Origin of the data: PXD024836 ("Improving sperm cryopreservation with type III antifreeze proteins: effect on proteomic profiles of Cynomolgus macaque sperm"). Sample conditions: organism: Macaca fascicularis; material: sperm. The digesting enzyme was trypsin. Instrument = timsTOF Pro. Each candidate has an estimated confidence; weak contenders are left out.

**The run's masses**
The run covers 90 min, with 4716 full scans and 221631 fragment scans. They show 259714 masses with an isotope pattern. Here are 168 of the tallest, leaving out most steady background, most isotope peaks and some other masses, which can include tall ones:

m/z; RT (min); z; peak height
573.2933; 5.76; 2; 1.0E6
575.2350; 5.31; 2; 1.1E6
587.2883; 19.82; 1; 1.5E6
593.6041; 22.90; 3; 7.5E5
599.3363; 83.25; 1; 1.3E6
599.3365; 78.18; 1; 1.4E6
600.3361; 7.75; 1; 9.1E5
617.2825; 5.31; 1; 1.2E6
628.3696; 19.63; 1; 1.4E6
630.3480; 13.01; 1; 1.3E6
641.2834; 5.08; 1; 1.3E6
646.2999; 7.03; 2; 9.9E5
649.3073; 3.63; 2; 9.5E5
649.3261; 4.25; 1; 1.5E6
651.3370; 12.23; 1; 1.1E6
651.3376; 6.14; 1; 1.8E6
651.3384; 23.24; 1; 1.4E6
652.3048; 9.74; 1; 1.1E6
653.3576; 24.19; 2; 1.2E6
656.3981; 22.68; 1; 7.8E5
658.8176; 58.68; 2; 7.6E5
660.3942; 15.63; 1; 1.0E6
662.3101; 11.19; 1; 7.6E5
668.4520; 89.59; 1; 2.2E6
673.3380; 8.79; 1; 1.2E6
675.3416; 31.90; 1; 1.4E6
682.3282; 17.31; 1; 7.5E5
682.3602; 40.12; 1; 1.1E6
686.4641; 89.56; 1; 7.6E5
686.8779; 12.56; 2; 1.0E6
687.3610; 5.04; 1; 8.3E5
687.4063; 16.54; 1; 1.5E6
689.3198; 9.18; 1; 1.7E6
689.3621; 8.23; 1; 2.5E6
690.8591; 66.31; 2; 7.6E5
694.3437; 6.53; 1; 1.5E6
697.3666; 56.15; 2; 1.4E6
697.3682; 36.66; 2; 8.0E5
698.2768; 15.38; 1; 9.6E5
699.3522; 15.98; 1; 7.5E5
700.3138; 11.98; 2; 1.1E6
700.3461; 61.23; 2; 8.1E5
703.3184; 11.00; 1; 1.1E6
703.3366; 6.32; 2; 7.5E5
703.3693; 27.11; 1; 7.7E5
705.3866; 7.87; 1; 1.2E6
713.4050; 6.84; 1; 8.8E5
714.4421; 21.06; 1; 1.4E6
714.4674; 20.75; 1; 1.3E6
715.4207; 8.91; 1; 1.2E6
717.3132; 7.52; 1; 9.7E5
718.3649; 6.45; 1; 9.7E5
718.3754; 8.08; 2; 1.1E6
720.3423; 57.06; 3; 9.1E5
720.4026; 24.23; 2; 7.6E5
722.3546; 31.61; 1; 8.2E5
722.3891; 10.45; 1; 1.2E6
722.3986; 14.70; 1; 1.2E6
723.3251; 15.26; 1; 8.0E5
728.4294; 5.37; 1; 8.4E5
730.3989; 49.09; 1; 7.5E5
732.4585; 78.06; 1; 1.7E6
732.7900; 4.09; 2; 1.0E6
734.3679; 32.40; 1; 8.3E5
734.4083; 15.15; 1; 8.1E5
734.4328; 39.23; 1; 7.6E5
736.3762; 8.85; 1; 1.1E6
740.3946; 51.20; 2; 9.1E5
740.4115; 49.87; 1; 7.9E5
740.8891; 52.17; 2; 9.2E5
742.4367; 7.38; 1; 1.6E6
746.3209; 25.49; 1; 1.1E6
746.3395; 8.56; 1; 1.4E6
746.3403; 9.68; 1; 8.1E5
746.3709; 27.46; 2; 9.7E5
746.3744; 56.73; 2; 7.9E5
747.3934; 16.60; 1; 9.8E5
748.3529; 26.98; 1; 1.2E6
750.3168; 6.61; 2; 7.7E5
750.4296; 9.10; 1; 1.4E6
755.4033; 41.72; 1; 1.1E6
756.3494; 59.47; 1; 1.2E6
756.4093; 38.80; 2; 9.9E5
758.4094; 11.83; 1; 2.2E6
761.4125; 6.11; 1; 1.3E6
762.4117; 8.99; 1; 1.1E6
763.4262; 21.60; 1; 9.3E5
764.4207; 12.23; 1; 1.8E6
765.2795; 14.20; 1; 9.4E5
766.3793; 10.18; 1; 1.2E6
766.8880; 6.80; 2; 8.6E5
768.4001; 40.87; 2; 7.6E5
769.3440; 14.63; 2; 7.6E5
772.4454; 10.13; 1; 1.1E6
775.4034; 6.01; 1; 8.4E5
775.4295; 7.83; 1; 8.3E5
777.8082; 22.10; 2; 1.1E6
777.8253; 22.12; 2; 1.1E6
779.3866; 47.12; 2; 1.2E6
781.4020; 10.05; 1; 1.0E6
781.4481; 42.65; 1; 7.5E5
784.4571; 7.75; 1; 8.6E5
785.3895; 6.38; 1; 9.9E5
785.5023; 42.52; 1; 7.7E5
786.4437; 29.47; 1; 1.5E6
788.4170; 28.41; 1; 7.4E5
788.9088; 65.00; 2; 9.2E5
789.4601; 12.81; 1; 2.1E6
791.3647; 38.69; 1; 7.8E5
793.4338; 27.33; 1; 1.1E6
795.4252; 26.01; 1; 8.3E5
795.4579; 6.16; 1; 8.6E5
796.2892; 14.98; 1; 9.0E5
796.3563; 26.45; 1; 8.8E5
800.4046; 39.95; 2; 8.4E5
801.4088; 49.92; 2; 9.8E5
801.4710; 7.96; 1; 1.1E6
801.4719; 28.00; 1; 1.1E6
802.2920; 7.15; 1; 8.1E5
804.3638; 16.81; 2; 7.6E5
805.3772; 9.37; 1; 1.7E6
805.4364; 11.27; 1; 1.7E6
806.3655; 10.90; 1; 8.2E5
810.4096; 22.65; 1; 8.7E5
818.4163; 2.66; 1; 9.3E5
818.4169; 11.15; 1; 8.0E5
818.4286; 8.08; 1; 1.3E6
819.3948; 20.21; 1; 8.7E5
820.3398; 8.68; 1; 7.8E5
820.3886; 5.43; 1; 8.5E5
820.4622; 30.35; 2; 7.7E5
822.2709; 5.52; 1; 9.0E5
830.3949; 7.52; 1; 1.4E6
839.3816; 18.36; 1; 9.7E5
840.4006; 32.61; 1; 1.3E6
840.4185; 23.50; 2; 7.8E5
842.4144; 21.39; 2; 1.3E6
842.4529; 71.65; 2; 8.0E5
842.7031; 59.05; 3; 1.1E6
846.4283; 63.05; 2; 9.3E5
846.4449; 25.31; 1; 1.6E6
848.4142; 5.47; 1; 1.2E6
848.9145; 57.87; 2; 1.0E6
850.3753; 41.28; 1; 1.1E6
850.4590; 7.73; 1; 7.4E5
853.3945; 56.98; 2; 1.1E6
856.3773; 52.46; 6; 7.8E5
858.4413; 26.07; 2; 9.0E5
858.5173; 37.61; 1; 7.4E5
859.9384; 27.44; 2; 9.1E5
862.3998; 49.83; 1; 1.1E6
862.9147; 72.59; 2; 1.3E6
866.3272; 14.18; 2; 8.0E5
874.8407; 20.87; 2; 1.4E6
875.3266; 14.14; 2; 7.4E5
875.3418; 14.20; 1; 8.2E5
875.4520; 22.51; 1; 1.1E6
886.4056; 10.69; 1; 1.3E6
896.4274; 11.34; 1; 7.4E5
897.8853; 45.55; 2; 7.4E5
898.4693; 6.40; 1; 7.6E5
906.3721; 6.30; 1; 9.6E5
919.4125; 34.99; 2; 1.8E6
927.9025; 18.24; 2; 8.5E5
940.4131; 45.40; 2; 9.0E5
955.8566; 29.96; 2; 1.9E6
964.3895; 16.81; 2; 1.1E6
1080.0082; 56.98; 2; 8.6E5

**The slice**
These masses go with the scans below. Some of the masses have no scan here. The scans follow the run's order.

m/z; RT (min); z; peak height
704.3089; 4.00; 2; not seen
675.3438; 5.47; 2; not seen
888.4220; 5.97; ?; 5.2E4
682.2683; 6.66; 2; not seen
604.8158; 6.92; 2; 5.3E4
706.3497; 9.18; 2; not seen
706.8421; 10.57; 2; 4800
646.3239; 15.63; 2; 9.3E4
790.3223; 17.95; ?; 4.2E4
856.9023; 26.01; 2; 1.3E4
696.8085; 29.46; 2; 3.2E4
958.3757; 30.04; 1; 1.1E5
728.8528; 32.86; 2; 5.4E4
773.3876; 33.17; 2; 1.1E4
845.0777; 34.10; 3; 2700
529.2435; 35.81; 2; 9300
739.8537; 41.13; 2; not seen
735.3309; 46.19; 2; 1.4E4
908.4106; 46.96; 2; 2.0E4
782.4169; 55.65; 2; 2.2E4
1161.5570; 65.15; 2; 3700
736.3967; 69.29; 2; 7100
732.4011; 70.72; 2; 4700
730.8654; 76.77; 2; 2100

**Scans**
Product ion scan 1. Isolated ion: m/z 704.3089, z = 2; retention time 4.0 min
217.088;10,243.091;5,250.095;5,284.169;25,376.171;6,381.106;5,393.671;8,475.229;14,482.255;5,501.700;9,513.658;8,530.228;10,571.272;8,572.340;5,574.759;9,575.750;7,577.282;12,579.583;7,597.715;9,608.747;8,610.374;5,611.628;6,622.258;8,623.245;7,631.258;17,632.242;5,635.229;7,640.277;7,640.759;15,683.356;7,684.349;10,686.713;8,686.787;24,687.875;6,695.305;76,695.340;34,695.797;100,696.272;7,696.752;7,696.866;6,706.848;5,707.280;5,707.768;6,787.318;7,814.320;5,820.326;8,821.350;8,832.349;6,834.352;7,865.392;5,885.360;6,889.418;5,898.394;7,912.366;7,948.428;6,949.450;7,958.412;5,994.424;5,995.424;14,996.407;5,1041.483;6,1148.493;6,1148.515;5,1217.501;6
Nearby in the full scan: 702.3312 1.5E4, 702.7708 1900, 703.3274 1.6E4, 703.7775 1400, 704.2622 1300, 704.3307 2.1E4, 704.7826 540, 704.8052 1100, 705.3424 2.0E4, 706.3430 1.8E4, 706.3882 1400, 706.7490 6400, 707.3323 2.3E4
Putative IDs: {"QMAEKDEYEHK": "99%"}
Assigned peaks: prec-NH3^2 = 695.797; prec-H2O^2 = 695.305; y(2) = 284.169; b(10)^2 = 631.258; b(8) = 995.424; y(8)-H2O^2 = 530.228; y(9)^2 = 574.759; b(10)-H2O^2 = 622.258; y(6) = 820.326; y(10)^2 = 640.277; b(7) = 832.349; y(7) = 948.428; b(7)-H2O = 814.320; y(9) = 1148.515

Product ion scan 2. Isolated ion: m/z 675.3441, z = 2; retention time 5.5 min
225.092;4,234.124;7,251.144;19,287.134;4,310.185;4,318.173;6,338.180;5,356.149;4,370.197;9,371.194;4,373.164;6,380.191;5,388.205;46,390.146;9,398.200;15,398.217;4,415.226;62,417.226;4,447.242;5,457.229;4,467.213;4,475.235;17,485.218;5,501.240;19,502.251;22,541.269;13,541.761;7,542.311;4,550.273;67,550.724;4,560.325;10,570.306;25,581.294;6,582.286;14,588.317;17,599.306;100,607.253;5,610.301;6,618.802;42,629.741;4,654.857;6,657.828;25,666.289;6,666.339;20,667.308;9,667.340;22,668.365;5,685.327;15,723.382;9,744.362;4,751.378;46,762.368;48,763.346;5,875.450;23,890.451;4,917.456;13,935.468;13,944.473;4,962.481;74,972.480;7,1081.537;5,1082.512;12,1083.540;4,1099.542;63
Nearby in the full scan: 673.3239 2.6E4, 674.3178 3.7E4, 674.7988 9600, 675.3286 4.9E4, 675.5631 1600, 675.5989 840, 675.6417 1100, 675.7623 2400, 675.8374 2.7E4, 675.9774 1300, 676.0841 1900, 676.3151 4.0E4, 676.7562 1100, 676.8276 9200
Putative IDs: {"LHHSIYPSPGNK": "99%"}
Assigned peaks: y(6) = 599.306; y(9) = 962.481; y(10)^2 = 550.273; y(10) = 1099.542; y(4) = 415.226; y(7) = 762.368; b(3) = 388.205; b(6) = 751.378; y(11)^2 = 618.802; b(5)-H2O = 570.306; y(8) = 875.450; y(5) = 502.251; prec-H2O^2 = 666.339; internal-HSIY = 501.240; b(2) = 251.144; b(5) = 588.317; b(4) = 475.235; y(4)-NH3 = 398.200; y(6)-NH3 = 582.286; b(8) = 935.468; b(8)-H2O = 917.456; y(10)-H2O^2 = 541.269; y(10)-NH3 = 1082.512; a(5) = 560.325; b(3)-H2O = 370.197; a(6) = 723.382; y(10)-NH3^2 = 541.761; y(3) = 318.173; y(6)-H2O = 581.294; y(10)-H2O = 1081.537; a(4) = 447.242; internal-HSI = 338.180; y(7)-H2O = 744.362; b(4)-H2O = 457.229; internal-SPGN = 356.149; y(9)-H2O = 944.473

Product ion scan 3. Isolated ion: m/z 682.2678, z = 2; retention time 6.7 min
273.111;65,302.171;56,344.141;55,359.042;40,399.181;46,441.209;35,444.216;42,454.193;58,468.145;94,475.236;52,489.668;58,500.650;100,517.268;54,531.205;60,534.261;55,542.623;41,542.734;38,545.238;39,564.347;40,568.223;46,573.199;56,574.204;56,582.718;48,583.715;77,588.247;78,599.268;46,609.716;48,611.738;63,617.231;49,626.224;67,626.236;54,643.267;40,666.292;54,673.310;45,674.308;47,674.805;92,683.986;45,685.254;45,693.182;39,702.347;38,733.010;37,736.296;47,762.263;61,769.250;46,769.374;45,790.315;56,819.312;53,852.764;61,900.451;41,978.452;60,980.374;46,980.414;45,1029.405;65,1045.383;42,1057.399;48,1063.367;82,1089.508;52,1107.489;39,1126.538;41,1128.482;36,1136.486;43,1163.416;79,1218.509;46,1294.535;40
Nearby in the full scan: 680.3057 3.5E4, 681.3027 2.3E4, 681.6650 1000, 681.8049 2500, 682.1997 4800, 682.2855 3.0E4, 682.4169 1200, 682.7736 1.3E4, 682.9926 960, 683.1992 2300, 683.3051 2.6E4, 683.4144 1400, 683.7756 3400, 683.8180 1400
Putative IDs: {"LSTEDDDSGHC[+57.0215]K": "25%"}
Assigned peaks: y(10) = 1163.416; y(5) = 588.247; a(10) = 1029.405; b(3) = 302.171; y(11)-NH3^2 = 617.231; b(10) = 1057.399; b(6)-H2O = 643.267

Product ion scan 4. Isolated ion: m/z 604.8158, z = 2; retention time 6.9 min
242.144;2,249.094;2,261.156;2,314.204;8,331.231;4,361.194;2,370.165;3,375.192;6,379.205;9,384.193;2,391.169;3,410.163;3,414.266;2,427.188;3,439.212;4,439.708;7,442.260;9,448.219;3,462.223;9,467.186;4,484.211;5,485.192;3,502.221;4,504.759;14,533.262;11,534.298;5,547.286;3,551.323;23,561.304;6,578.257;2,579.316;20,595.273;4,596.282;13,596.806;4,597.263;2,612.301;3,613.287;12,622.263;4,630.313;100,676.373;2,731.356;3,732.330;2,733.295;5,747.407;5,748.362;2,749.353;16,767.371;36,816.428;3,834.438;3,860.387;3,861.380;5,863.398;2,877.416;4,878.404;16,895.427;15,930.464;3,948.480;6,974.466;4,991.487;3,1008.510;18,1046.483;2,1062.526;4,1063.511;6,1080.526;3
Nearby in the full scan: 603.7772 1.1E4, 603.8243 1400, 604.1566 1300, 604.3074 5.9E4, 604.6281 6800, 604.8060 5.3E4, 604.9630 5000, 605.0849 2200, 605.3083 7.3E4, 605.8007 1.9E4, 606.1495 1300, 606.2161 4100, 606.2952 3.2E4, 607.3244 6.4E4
Putative IDs: {"SILQHPASNNK": "99%"}
Assigned peaks: y(6) = 630.313; y(7) = 767.371; a(5) = 551.323; b(5) = 579.316; y(9) = 1008.510; y(8)-NH3 = 878.404; y(7)-H2O = 749.353; y(8) = 895.427; y(9)^2 = 504.759; y(6)-NH3 = 613.287; y(5) = 533.262; y(4) = 462.223; internal-LQH = 379.205; b(4) = 442.260; b(3) = 314.204; y(8)-NH3^2 = 439.708; y(10)^2 = 561.304; b(9) = 948.480; y(3) = 375.192; b(7) = 747.407; internal-PASNN = 484.211; y(8)-H2O = 877.416; b(10) = 1062.526; y(8)-H2O^2 = 439.212; b(9)-H2O = 930.464; y(8)^2 = 448.219; y(9)-NH3 = 991.487; internal-PASN = 370.165; b(8) = 834.438; y(6)-H2O = 612.301; b(8)-H2O = 816.428; a(4) = 414.266; y(2) = 261.156; y(7)^2 = 384.193; b(6) = 676.373

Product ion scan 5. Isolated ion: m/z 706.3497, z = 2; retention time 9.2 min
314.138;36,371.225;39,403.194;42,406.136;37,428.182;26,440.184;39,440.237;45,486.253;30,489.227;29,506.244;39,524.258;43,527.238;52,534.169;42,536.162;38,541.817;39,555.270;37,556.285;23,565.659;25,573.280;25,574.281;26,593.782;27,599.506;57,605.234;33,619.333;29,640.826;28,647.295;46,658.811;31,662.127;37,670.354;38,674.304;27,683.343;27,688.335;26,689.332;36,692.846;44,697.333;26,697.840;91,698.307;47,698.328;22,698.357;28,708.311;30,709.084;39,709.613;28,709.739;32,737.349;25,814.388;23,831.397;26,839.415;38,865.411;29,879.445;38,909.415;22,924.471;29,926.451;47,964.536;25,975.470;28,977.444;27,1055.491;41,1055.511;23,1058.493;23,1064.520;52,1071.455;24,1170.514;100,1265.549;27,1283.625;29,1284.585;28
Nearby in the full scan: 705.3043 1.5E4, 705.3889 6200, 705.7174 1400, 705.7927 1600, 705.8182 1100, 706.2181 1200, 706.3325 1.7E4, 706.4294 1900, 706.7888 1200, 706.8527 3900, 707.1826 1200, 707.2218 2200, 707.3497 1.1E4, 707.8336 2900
Putative IDs: {"KIDESYGISANSK": "99%"}
Assigned peaks: y(11) = 1170.514; prec-NH3^2 = 697.840; b(10) = 1064.520; y(9) = 926.451; b(10)-NH3^2 = 524.258; y(10) = 1055.491; y(5) = 506.244; y(8) = 839.415; b(5)-H2O = 555.270; b(4) = 486.253; y(12) = 1283.625; y(5)-NH3 = 489.227; y(6) = 619.333; b(9)-H2O = 975.470; prec-H2O^2 = 697.333; b(5) = 573.280; y(9)-NH3 = 909.415

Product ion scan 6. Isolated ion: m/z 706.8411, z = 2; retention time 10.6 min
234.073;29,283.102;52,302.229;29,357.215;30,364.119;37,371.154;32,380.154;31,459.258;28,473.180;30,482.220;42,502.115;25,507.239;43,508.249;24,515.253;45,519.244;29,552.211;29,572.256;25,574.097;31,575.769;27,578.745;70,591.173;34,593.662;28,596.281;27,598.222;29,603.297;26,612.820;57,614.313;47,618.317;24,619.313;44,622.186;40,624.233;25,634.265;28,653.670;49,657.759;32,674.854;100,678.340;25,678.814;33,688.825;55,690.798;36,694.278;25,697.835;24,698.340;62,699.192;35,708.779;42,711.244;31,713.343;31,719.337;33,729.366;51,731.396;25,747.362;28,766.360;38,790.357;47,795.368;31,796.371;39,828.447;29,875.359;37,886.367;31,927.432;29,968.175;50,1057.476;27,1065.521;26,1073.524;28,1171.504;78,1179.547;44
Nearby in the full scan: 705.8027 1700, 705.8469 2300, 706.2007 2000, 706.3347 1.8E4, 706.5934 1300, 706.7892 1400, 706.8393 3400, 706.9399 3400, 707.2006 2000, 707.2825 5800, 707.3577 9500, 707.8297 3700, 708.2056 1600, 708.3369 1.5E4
Putative IDs: {"KIDESYGISAN[+0.9840]SK": "35%"}
Assigned peaks: y(11) = 1171.504; b(11) = 1179.547; y(5) = 507.239; b(3) = 357.215; y(9) = 927.432; y(6)-NH3 = 603.297; prec-H2O^2 = 697.835

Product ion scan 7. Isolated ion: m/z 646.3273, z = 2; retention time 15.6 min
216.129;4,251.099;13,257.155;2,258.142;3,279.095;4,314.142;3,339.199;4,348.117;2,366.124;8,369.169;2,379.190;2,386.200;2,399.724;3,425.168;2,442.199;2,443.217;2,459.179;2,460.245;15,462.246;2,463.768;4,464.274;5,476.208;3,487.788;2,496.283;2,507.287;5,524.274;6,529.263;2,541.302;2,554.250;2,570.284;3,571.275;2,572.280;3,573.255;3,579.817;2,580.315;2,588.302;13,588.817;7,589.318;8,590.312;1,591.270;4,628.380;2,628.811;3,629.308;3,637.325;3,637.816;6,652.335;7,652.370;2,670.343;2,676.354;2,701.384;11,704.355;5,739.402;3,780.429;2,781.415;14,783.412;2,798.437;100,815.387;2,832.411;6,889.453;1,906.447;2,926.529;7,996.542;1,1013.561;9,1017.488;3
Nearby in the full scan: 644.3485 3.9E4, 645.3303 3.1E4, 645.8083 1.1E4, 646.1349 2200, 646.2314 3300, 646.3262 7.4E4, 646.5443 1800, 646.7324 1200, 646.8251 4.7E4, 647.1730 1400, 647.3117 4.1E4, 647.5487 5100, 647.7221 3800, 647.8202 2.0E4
Putative IDs: {"DYSKPIQGQQK": "99%"}
Assigned peaks: y(7) = 798.437; y(4) = 460.245; y(7)-NH3 = 781.415; y(5) = 588.302; a(2) = 251.099; y(6) = 701.384; y(9) = 1013.561; b(3) = 366.124; y(10)^2 13C = 589.318; y(8) = 926.529; internal-PIQGQQ = 652.335; y(10)^2 = 588.817; internal-PIQGQ = 524.274; b(7) = 832.411; prec-NH3^2 = 637.816; y(9)^2 = 507.287; b(6) = 704.355; internal-PIQ = 339.199; b(2) = 279.095; y(8)^2 = 463.768; b(5) = 591.270; internal-QGQ = 314.142; b(4)-H2O = 476.208; y(7)^2 = 399.724; b(5)-H2O = 573.255; prec-H2O^2 = 637.325; b(9) = 1017.488; y(2)-NH3 = 258.142; internal-QGQQ = 442.199; a(6) = 676.354; y(5)-NH3 = 571.275; b(7)-NH3 = 815.387; y(4)-NH3 = 443.217; y(10)-H2O^2 13C = 580.315; internal-YSK = 379.190; y(3)-NH3 = 386.200; y(10)-H2O^2 = 579.817; b(3)-H2O = 348.117; y(9)-NH3 = 996.542

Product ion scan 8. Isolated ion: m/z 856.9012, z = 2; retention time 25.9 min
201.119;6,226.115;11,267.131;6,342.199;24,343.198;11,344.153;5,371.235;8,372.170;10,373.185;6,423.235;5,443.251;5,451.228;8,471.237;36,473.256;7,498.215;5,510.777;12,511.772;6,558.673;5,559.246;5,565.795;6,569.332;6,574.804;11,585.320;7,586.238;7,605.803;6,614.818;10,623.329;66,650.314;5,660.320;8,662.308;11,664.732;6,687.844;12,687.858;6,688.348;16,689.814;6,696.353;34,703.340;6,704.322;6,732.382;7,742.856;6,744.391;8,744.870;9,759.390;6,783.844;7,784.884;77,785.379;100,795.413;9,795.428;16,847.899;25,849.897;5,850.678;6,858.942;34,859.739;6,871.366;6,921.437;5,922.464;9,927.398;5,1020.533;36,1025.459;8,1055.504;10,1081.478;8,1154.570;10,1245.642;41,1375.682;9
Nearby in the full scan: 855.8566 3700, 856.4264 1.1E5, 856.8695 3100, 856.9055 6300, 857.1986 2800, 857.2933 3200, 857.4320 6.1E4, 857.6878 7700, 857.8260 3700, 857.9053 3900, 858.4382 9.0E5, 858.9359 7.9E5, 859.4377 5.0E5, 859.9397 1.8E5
Putative IDs: {"GSPPGYVGHEEGGQLTK": "55%"}
Assigned peaks: y(15)^2 13C = 785.379; y(15)^2 = 784.884; prec-H2O^2 = 847.899; y(10) = 1055.504; y(11) = 1154.570; y(7) = 732.382; y(12)-H2O^2 = 650.314; b(6) = 559.246

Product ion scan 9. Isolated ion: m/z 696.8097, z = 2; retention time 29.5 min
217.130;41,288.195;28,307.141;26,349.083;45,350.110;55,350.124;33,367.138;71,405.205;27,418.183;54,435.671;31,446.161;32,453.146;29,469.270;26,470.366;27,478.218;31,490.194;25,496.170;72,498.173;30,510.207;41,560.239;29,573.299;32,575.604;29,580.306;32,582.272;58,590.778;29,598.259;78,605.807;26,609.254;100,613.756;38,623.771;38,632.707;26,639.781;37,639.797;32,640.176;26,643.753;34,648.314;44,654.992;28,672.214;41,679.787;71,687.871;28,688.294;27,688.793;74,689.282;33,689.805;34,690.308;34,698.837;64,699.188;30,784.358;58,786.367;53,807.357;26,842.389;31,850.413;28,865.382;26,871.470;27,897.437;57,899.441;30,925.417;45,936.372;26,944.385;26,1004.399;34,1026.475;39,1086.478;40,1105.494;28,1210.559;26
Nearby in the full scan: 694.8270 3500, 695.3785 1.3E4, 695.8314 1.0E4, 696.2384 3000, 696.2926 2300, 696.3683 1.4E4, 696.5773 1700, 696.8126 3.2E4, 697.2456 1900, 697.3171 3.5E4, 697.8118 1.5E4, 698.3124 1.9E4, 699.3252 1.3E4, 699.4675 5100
Putative IDs: {"DNHEISVYQC[+57.0215]K": "99%"}
Assigned peaks: b(5) = 609.254; y(4) = 598.259; b(4) = 496.170; b(3) = 367.138; y(6) = 784.358; y(9)^2 = 582.272; y(7) = 897.437; b(3)-NH3 = 350.110; b(9) = 1086.478; y(8) = 1026.475; prec-NH3^2 = 688.294; y(2) = 307.141

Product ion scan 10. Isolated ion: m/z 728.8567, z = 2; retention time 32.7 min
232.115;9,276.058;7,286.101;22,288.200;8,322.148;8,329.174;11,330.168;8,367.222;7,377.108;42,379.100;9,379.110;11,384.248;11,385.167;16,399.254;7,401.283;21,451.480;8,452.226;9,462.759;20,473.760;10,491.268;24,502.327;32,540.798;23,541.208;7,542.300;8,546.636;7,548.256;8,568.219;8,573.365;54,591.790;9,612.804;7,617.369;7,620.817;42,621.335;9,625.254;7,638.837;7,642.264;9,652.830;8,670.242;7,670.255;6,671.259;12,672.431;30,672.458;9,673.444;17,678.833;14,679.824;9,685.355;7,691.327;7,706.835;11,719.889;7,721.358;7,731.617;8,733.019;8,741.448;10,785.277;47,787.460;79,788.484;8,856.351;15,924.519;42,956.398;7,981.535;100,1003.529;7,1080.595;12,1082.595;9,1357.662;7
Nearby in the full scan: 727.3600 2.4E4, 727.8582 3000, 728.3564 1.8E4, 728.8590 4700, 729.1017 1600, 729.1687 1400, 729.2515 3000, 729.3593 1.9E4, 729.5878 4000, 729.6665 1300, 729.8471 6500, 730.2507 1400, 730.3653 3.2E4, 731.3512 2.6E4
Putative IDs: {"TDC[+57.0215]VGHDVATLLR": "99%"}
Assigned peaks: y(9) = 981.535; y(7) = 787.460; y(5) = 573.365; b(7) = 785.277; b(3) = 377.108; y(8) = 924.519; y(11)^2 = 620.817; y(4) = 502.327; y(6) = 672.431; y(9)^2 = 491.268; y(10)^2 = 540.798; y(3) = 401.283; y(8)^2 = 462.759; y(10) = 1080.595; y(3)-NH3 = 384.248; y(2) = 288.200; internal-ATLL = 399.254; b(6) = 670.255

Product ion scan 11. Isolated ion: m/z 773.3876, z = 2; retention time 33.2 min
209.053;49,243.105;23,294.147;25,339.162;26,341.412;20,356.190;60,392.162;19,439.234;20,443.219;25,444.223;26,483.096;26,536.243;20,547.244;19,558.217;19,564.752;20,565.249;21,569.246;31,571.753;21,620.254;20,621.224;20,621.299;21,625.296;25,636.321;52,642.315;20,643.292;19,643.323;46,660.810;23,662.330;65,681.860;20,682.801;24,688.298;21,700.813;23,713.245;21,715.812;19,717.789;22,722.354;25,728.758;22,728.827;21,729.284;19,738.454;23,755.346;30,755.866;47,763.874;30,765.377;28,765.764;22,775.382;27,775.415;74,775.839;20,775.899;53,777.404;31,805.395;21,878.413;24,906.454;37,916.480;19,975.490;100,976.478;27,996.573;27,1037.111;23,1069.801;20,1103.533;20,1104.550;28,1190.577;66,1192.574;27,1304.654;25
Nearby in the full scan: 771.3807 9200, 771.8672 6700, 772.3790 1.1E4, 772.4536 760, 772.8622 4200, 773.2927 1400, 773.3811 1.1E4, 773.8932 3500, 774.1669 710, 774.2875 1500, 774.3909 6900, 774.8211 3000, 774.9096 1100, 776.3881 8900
Putative IDs: {"NQLSQAELDELASK": "99%"}
Assigned peaks: y(9) = 975.490; y(7) = 775.415; y(11) = 1190.577; y(6) = 662.330; b(3) = 356.190; y(12)-H2O^2 = 643.323; b(3)-NH3 = 339.162; y(8)-NH3^2 = 444.223; b(6)-NH3 = 625.296; b(4) = 443.219; b(2) = 243.105; y(10) = 1103.533; b(6) = 642.315

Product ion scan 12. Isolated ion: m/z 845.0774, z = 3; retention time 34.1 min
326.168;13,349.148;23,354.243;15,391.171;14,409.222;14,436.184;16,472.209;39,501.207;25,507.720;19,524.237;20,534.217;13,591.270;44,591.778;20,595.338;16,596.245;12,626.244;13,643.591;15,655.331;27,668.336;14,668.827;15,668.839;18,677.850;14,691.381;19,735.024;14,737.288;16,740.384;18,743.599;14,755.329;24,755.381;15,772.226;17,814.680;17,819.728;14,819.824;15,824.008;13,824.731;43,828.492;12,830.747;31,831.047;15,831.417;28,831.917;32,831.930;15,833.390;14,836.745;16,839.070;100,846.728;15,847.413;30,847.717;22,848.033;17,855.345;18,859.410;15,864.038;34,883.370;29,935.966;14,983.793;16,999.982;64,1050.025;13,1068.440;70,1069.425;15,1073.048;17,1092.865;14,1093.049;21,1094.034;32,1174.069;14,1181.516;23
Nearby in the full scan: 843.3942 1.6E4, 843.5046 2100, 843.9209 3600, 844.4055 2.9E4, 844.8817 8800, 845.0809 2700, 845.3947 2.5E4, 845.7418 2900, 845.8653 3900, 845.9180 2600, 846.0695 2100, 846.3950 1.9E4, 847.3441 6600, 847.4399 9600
Putative IDs: {"QGYSVEAHPK[+43.0058]IVLGQEQDSYGGK": "35%"}
Assigned peaks: prec-H2O^3 = 839.070; y(10) = 1068.440; y(18)^2 = 999.982; y(11)^2 = 591.270; y(15)^2 13C = 831.917; y(8) = 883.370; y(15)^2 = 831.417; b(3) = 349.148; y(11) = 1181.516; y(20)^2 = 1093.049; b(12)-NH3^2 13C = 668.839; b(8)-NH3 = 855.345; b(4) = 436.184; b(12)-NH3^2 = 668.336

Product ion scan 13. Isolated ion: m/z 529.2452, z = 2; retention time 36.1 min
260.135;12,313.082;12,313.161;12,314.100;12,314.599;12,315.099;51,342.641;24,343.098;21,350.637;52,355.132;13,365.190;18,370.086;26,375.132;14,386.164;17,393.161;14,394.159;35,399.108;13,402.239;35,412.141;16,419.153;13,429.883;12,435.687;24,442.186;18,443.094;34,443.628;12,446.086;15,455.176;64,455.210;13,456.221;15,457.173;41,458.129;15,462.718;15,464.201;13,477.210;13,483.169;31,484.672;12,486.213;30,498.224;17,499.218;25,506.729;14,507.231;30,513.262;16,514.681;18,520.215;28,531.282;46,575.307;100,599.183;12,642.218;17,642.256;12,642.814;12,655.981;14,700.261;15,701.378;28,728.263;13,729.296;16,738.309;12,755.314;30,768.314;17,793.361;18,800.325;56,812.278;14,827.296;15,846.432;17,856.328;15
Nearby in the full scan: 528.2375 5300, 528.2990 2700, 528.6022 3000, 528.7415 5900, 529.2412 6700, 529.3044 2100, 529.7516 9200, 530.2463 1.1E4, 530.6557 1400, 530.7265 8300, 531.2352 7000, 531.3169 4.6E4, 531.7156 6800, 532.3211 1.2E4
Putative IDs: unidentified

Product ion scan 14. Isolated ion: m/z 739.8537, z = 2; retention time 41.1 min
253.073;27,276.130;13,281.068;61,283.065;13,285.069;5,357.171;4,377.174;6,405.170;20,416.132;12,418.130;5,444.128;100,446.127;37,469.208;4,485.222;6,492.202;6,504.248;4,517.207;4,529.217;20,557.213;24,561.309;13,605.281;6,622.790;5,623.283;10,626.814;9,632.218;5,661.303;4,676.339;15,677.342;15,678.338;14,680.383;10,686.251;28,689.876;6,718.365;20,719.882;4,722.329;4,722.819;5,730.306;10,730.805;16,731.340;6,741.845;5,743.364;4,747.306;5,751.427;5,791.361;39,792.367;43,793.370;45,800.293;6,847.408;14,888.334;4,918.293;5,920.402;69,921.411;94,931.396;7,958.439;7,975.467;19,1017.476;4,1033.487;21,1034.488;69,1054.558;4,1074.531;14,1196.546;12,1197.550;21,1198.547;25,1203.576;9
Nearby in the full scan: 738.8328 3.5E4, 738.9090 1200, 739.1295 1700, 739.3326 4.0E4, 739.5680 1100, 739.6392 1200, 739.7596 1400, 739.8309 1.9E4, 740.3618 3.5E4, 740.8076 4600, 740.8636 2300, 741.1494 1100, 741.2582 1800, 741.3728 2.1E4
Putative IDs: {"FQEVQEILDSDR": "90%"}
Assigned peaks: y(6) = 718.365; b(3) = 405.170; y(8) = 975.467; y(7) = 847.408; y(9) = 1074.531; b(2) = 276.130; y(10) = 1203.576; y(8)-NH3 = 958.439; y(5) = 605.281; prec-NH3^2 = 731.340; y(4) = 492.202; y(3) = 377.174; b(4) = 504.248

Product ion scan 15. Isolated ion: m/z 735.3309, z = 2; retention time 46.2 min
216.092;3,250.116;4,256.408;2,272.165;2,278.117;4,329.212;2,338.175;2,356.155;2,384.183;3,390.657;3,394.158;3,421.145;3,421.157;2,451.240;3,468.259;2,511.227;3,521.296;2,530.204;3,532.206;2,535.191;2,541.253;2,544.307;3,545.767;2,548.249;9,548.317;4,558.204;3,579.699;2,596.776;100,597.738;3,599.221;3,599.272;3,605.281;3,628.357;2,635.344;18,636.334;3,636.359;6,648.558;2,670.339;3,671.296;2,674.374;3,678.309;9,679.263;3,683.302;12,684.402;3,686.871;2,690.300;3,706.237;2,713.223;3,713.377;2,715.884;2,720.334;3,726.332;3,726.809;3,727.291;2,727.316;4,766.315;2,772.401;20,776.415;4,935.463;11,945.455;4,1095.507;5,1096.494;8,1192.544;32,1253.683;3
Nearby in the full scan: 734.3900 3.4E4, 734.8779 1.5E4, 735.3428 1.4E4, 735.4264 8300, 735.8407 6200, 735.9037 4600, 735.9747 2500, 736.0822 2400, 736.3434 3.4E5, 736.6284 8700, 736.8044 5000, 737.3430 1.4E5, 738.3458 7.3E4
Putative IDs: {"NYPC[+57.0215]YHSYLPR": "99%"}
Assigned peaks: y(9)^2 = 596.776; y(9) = 1192.544; y(6) = 772.401; y(5) = 635.344; y(7) = 935.463; y(10)^2 = 678.309; y(8)^2 = 548.249; y(4) = 548.317; prec-NH3^2 13C = 727.316; a(2) = 250.116; internal-PC[+57.0215]YH = 558.204; prec-NH3^2 = 726.809; b(4) = 535.191

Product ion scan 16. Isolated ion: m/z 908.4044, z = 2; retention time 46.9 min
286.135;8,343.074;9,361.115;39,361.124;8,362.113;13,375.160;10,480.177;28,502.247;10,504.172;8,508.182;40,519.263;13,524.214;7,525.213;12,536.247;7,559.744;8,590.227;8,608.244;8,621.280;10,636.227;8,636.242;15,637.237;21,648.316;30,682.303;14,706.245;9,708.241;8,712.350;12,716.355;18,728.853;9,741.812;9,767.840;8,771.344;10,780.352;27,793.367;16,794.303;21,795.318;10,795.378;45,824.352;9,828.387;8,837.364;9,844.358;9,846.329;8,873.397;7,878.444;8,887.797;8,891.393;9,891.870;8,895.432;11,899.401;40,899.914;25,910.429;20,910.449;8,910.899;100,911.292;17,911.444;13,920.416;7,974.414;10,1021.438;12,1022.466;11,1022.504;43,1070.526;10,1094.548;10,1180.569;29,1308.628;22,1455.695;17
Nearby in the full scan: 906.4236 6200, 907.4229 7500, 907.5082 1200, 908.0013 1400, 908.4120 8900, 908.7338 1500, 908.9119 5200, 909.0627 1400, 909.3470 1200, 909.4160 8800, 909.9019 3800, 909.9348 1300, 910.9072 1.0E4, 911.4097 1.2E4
Putative IDs: {"C[+57.0215]AEFQSANLFEGSDLK": "90%"}
Assigned peaks: y(7) = 795.378; y(9) = 1022.504; b(4) = 508.182; prec-H2O^2 = 899.401; b(3) = 361.115; y(6) = 648.316; y(11) = 1180.569; y(12) = 1308.628; b(7) = 794.303; y(13) = 1455.695; b(5) = 636.242; y(5) = 519.263; b(9) = 1021.438; y(5)-NH3 = 502.247; b(6)-NH3 = 706.245; y(15)^2 = 828.387; a(5) = 608.244

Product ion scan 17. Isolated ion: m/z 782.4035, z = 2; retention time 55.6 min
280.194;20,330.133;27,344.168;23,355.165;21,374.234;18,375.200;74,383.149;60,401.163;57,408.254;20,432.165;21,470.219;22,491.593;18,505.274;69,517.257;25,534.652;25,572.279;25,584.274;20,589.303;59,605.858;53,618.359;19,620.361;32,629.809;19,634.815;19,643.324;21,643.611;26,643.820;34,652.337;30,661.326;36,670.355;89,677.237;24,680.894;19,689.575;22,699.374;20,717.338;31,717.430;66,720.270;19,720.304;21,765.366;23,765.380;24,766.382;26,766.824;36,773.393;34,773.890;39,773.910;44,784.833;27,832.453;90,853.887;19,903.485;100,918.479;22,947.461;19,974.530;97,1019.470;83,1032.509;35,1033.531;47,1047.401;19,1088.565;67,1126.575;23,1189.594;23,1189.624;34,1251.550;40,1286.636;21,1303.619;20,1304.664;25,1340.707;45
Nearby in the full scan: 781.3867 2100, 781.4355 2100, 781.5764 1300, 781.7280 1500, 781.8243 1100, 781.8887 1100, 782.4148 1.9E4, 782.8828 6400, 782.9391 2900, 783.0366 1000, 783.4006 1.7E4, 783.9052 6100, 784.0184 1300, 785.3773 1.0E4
Putative IDs: {"FINTNAADVIMGVAK": "99%"}
Assigned peaks: y(9) = 903.485; y(10) = 974.530; y(8) = 832.453; b(3) = 375.200; y(5) = 505.274; y(11) = 1088.565; y(7) = 717.430; prec-NH3^2 = 773.910; prec-H2O^2 13C = 773.890; b(6) = 661.326; y(12) = 1189.624; y(13)-NH3^2 = 643.820; prec-H2O^2 = 773.393; y(13)^2 = 652.337; b(5)-H2O = 572.279; b(6)-H2O = 643.324; y(13)-NH3 = 1286.636; y(6) = 618.359; y(4) = 374.234

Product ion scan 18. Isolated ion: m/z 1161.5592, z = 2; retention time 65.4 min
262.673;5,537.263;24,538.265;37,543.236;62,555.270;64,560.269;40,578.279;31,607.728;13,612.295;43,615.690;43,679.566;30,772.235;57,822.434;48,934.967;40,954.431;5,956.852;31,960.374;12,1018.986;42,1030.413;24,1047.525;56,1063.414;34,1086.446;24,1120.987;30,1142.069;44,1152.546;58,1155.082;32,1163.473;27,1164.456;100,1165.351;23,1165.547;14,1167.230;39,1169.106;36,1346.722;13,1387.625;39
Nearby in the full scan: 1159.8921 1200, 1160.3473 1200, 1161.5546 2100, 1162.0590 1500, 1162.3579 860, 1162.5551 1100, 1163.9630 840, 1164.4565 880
Putative IDs: {"TEGPAVGPLISTLQSEGYMSER": "60%"}
Assigned peaks: b(6) = 555.270; prec-H2O^2 = 1152.546; b(9) = 822.434; b(7) = 612.295; y(12) = 1387.625; b(6)-H2O = 537.263; y(9) = 1086.446; b(14)-H2O = 1346.722

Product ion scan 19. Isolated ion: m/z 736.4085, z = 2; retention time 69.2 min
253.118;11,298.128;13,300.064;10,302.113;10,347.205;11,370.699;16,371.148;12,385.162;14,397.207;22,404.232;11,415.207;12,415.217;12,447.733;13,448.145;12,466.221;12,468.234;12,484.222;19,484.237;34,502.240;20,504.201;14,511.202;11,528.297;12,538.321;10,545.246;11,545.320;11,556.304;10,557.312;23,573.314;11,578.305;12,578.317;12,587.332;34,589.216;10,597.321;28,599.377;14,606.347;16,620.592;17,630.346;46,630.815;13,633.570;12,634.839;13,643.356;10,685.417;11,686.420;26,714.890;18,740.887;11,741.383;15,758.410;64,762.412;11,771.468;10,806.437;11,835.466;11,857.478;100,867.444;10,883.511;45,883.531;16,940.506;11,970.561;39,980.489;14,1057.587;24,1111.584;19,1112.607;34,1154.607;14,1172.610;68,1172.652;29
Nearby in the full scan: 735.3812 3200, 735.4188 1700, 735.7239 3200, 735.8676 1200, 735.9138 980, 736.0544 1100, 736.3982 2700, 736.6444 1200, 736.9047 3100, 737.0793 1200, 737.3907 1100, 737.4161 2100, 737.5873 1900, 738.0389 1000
Putative IDs: {"SVIDSIVQNIDLR": "90%"}
Assigned peaks: y(7) = 857.478; y(10) = 1172.610; y(6) = 758.410; y(5) = 630.346; y(8) = 970.561; b(5)-H2O = 484.237; b(6)-H2O = 597.321; y(9) = 1057.587; b(4)-H2O = 397.207; b(5) = 502.240; y(6)-H2O^2 = 370.699; y(6)-NH3 = 741.383; y(10)-H2O = 1154.607; y(11)-NH3^2 = 634.839; b(4) = 415.217; y(10)-NH3^2 = 578.305; y(11)^2 = 643.356

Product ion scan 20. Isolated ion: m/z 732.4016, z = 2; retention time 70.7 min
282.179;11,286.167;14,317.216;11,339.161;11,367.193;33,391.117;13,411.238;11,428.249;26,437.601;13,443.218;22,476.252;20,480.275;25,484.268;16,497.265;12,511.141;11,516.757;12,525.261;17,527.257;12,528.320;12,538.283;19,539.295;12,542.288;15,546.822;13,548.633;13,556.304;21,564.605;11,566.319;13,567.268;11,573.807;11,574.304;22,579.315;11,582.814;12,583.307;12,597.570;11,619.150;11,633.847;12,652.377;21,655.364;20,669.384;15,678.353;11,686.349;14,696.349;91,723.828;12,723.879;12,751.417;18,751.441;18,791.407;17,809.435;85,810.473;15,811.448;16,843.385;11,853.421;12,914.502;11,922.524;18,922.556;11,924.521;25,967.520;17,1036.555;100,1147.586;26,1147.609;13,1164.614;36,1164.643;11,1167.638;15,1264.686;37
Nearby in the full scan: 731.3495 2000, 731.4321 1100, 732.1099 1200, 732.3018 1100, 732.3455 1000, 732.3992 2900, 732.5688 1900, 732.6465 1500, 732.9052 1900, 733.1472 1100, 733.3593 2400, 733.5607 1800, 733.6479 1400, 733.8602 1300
Putative IDs: {"VTVQNLLSELYGK": "99%"}
Assigned peaks: y(9) = 1036.555; y(6) = 696.349; y(7) = 809.435; y(10) = 1164.614; y(3) = 367.193; b(4) = 428.249; y(4) = 480.275; y(10)-NH3^2 = 574.304; internal-TVQN = 443.218; b(6) = 655.364; b(7)-NH3 = 751.441; y(8) = 922.524; y(7)-H2O = 791.407; b(5)-NH3 = 525.261; b(9)-NH3 = 967.520; b(5) = 542.288; y(10)-NH3 = 1147.609; y(10)^2 = 582.814; prec-NH3^2 = 723.879; b(3)-H2O = 282.179; y(6)-H2O = 678.353; y(10)-H2O^2 = 573.807

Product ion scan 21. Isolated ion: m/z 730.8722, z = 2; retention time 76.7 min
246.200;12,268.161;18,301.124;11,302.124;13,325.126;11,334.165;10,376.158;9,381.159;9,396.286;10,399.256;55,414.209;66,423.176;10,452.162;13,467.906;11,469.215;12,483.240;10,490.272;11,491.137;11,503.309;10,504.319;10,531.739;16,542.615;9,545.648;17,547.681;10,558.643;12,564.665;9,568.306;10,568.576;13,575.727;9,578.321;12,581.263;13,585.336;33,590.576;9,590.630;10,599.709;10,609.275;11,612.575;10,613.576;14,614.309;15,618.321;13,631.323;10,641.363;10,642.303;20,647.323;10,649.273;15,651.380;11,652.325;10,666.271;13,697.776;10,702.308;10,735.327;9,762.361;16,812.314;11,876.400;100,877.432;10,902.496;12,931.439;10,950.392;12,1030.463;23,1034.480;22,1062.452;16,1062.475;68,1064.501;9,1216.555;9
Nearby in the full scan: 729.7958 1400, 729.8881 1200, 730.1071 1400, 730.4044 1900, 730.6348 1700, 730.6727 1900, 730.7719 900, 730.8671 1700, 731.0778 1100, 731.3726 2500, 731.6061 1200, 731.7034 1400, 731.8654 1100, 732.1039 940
Putative IDs: {"YHLPMYAWPGII": "90%"}
Assigned peaks: b(7) = 876.400; b(8) = 1062.475; b(3) = 414.209; y(4) = 399.256; y(5) = 585.336; a(8) = 1034.480; b(5) = 642.303; internal-PGI = 268.161; b(8)^2 = 531.739; a(5) = 614.309; internal-PMYAW = 649.273; b(2) = 301.124; b(10) = 1216.555

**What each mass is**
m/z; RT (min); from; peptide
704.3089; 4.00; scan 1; QMAEKDEYEHK
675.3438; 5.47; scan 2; LHHSIYPSPGNK
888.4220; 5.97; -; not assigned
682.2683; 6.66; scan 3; LSTEDDDSGHC[+57.0215]K (only a guess)
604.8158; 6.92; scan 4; SILQHPASNNK
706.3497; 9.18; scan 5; KIDESYGISANSK
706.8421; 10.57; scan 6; KIDESYGISAN[+0.9840]SK (only a guess)
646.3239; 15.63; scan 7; DYSKPIQGQQK
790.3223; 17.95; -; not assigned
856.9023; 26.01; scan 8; GSPPGYVGHEEGGQLTK (uncertain)
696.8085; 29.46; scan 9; DNHEISVYQC[+57.0215]K
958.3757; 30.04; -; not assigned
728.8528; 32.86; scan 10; TDC[+57.0215]VGHDVATLLR
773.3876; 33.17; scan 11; NQLSQAELDELASK
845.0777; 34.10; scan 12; QGYSVEAHPK[+43.0058]IVLGQEQDSYGGK (only a guess)
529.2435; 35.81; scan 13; not assigned
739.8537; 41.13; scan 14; FQEVQEILDSDR
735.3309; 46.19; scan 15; NYPC[+57.0215]YHSYLPR
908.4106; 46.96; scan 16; C[+57.0215]AEFQSANLFEGSDLK
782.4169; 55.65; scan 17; FINTNAADVIMGVAK
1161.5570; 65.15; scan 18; TEGPAVGPLISTLQSEGYMSER (uncertain)
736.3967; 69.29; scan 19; SVIDSIVQNIDLR
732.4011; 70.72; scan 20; VTVQNLLSELYGK
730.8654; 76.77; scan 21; YHLPMYAWPGII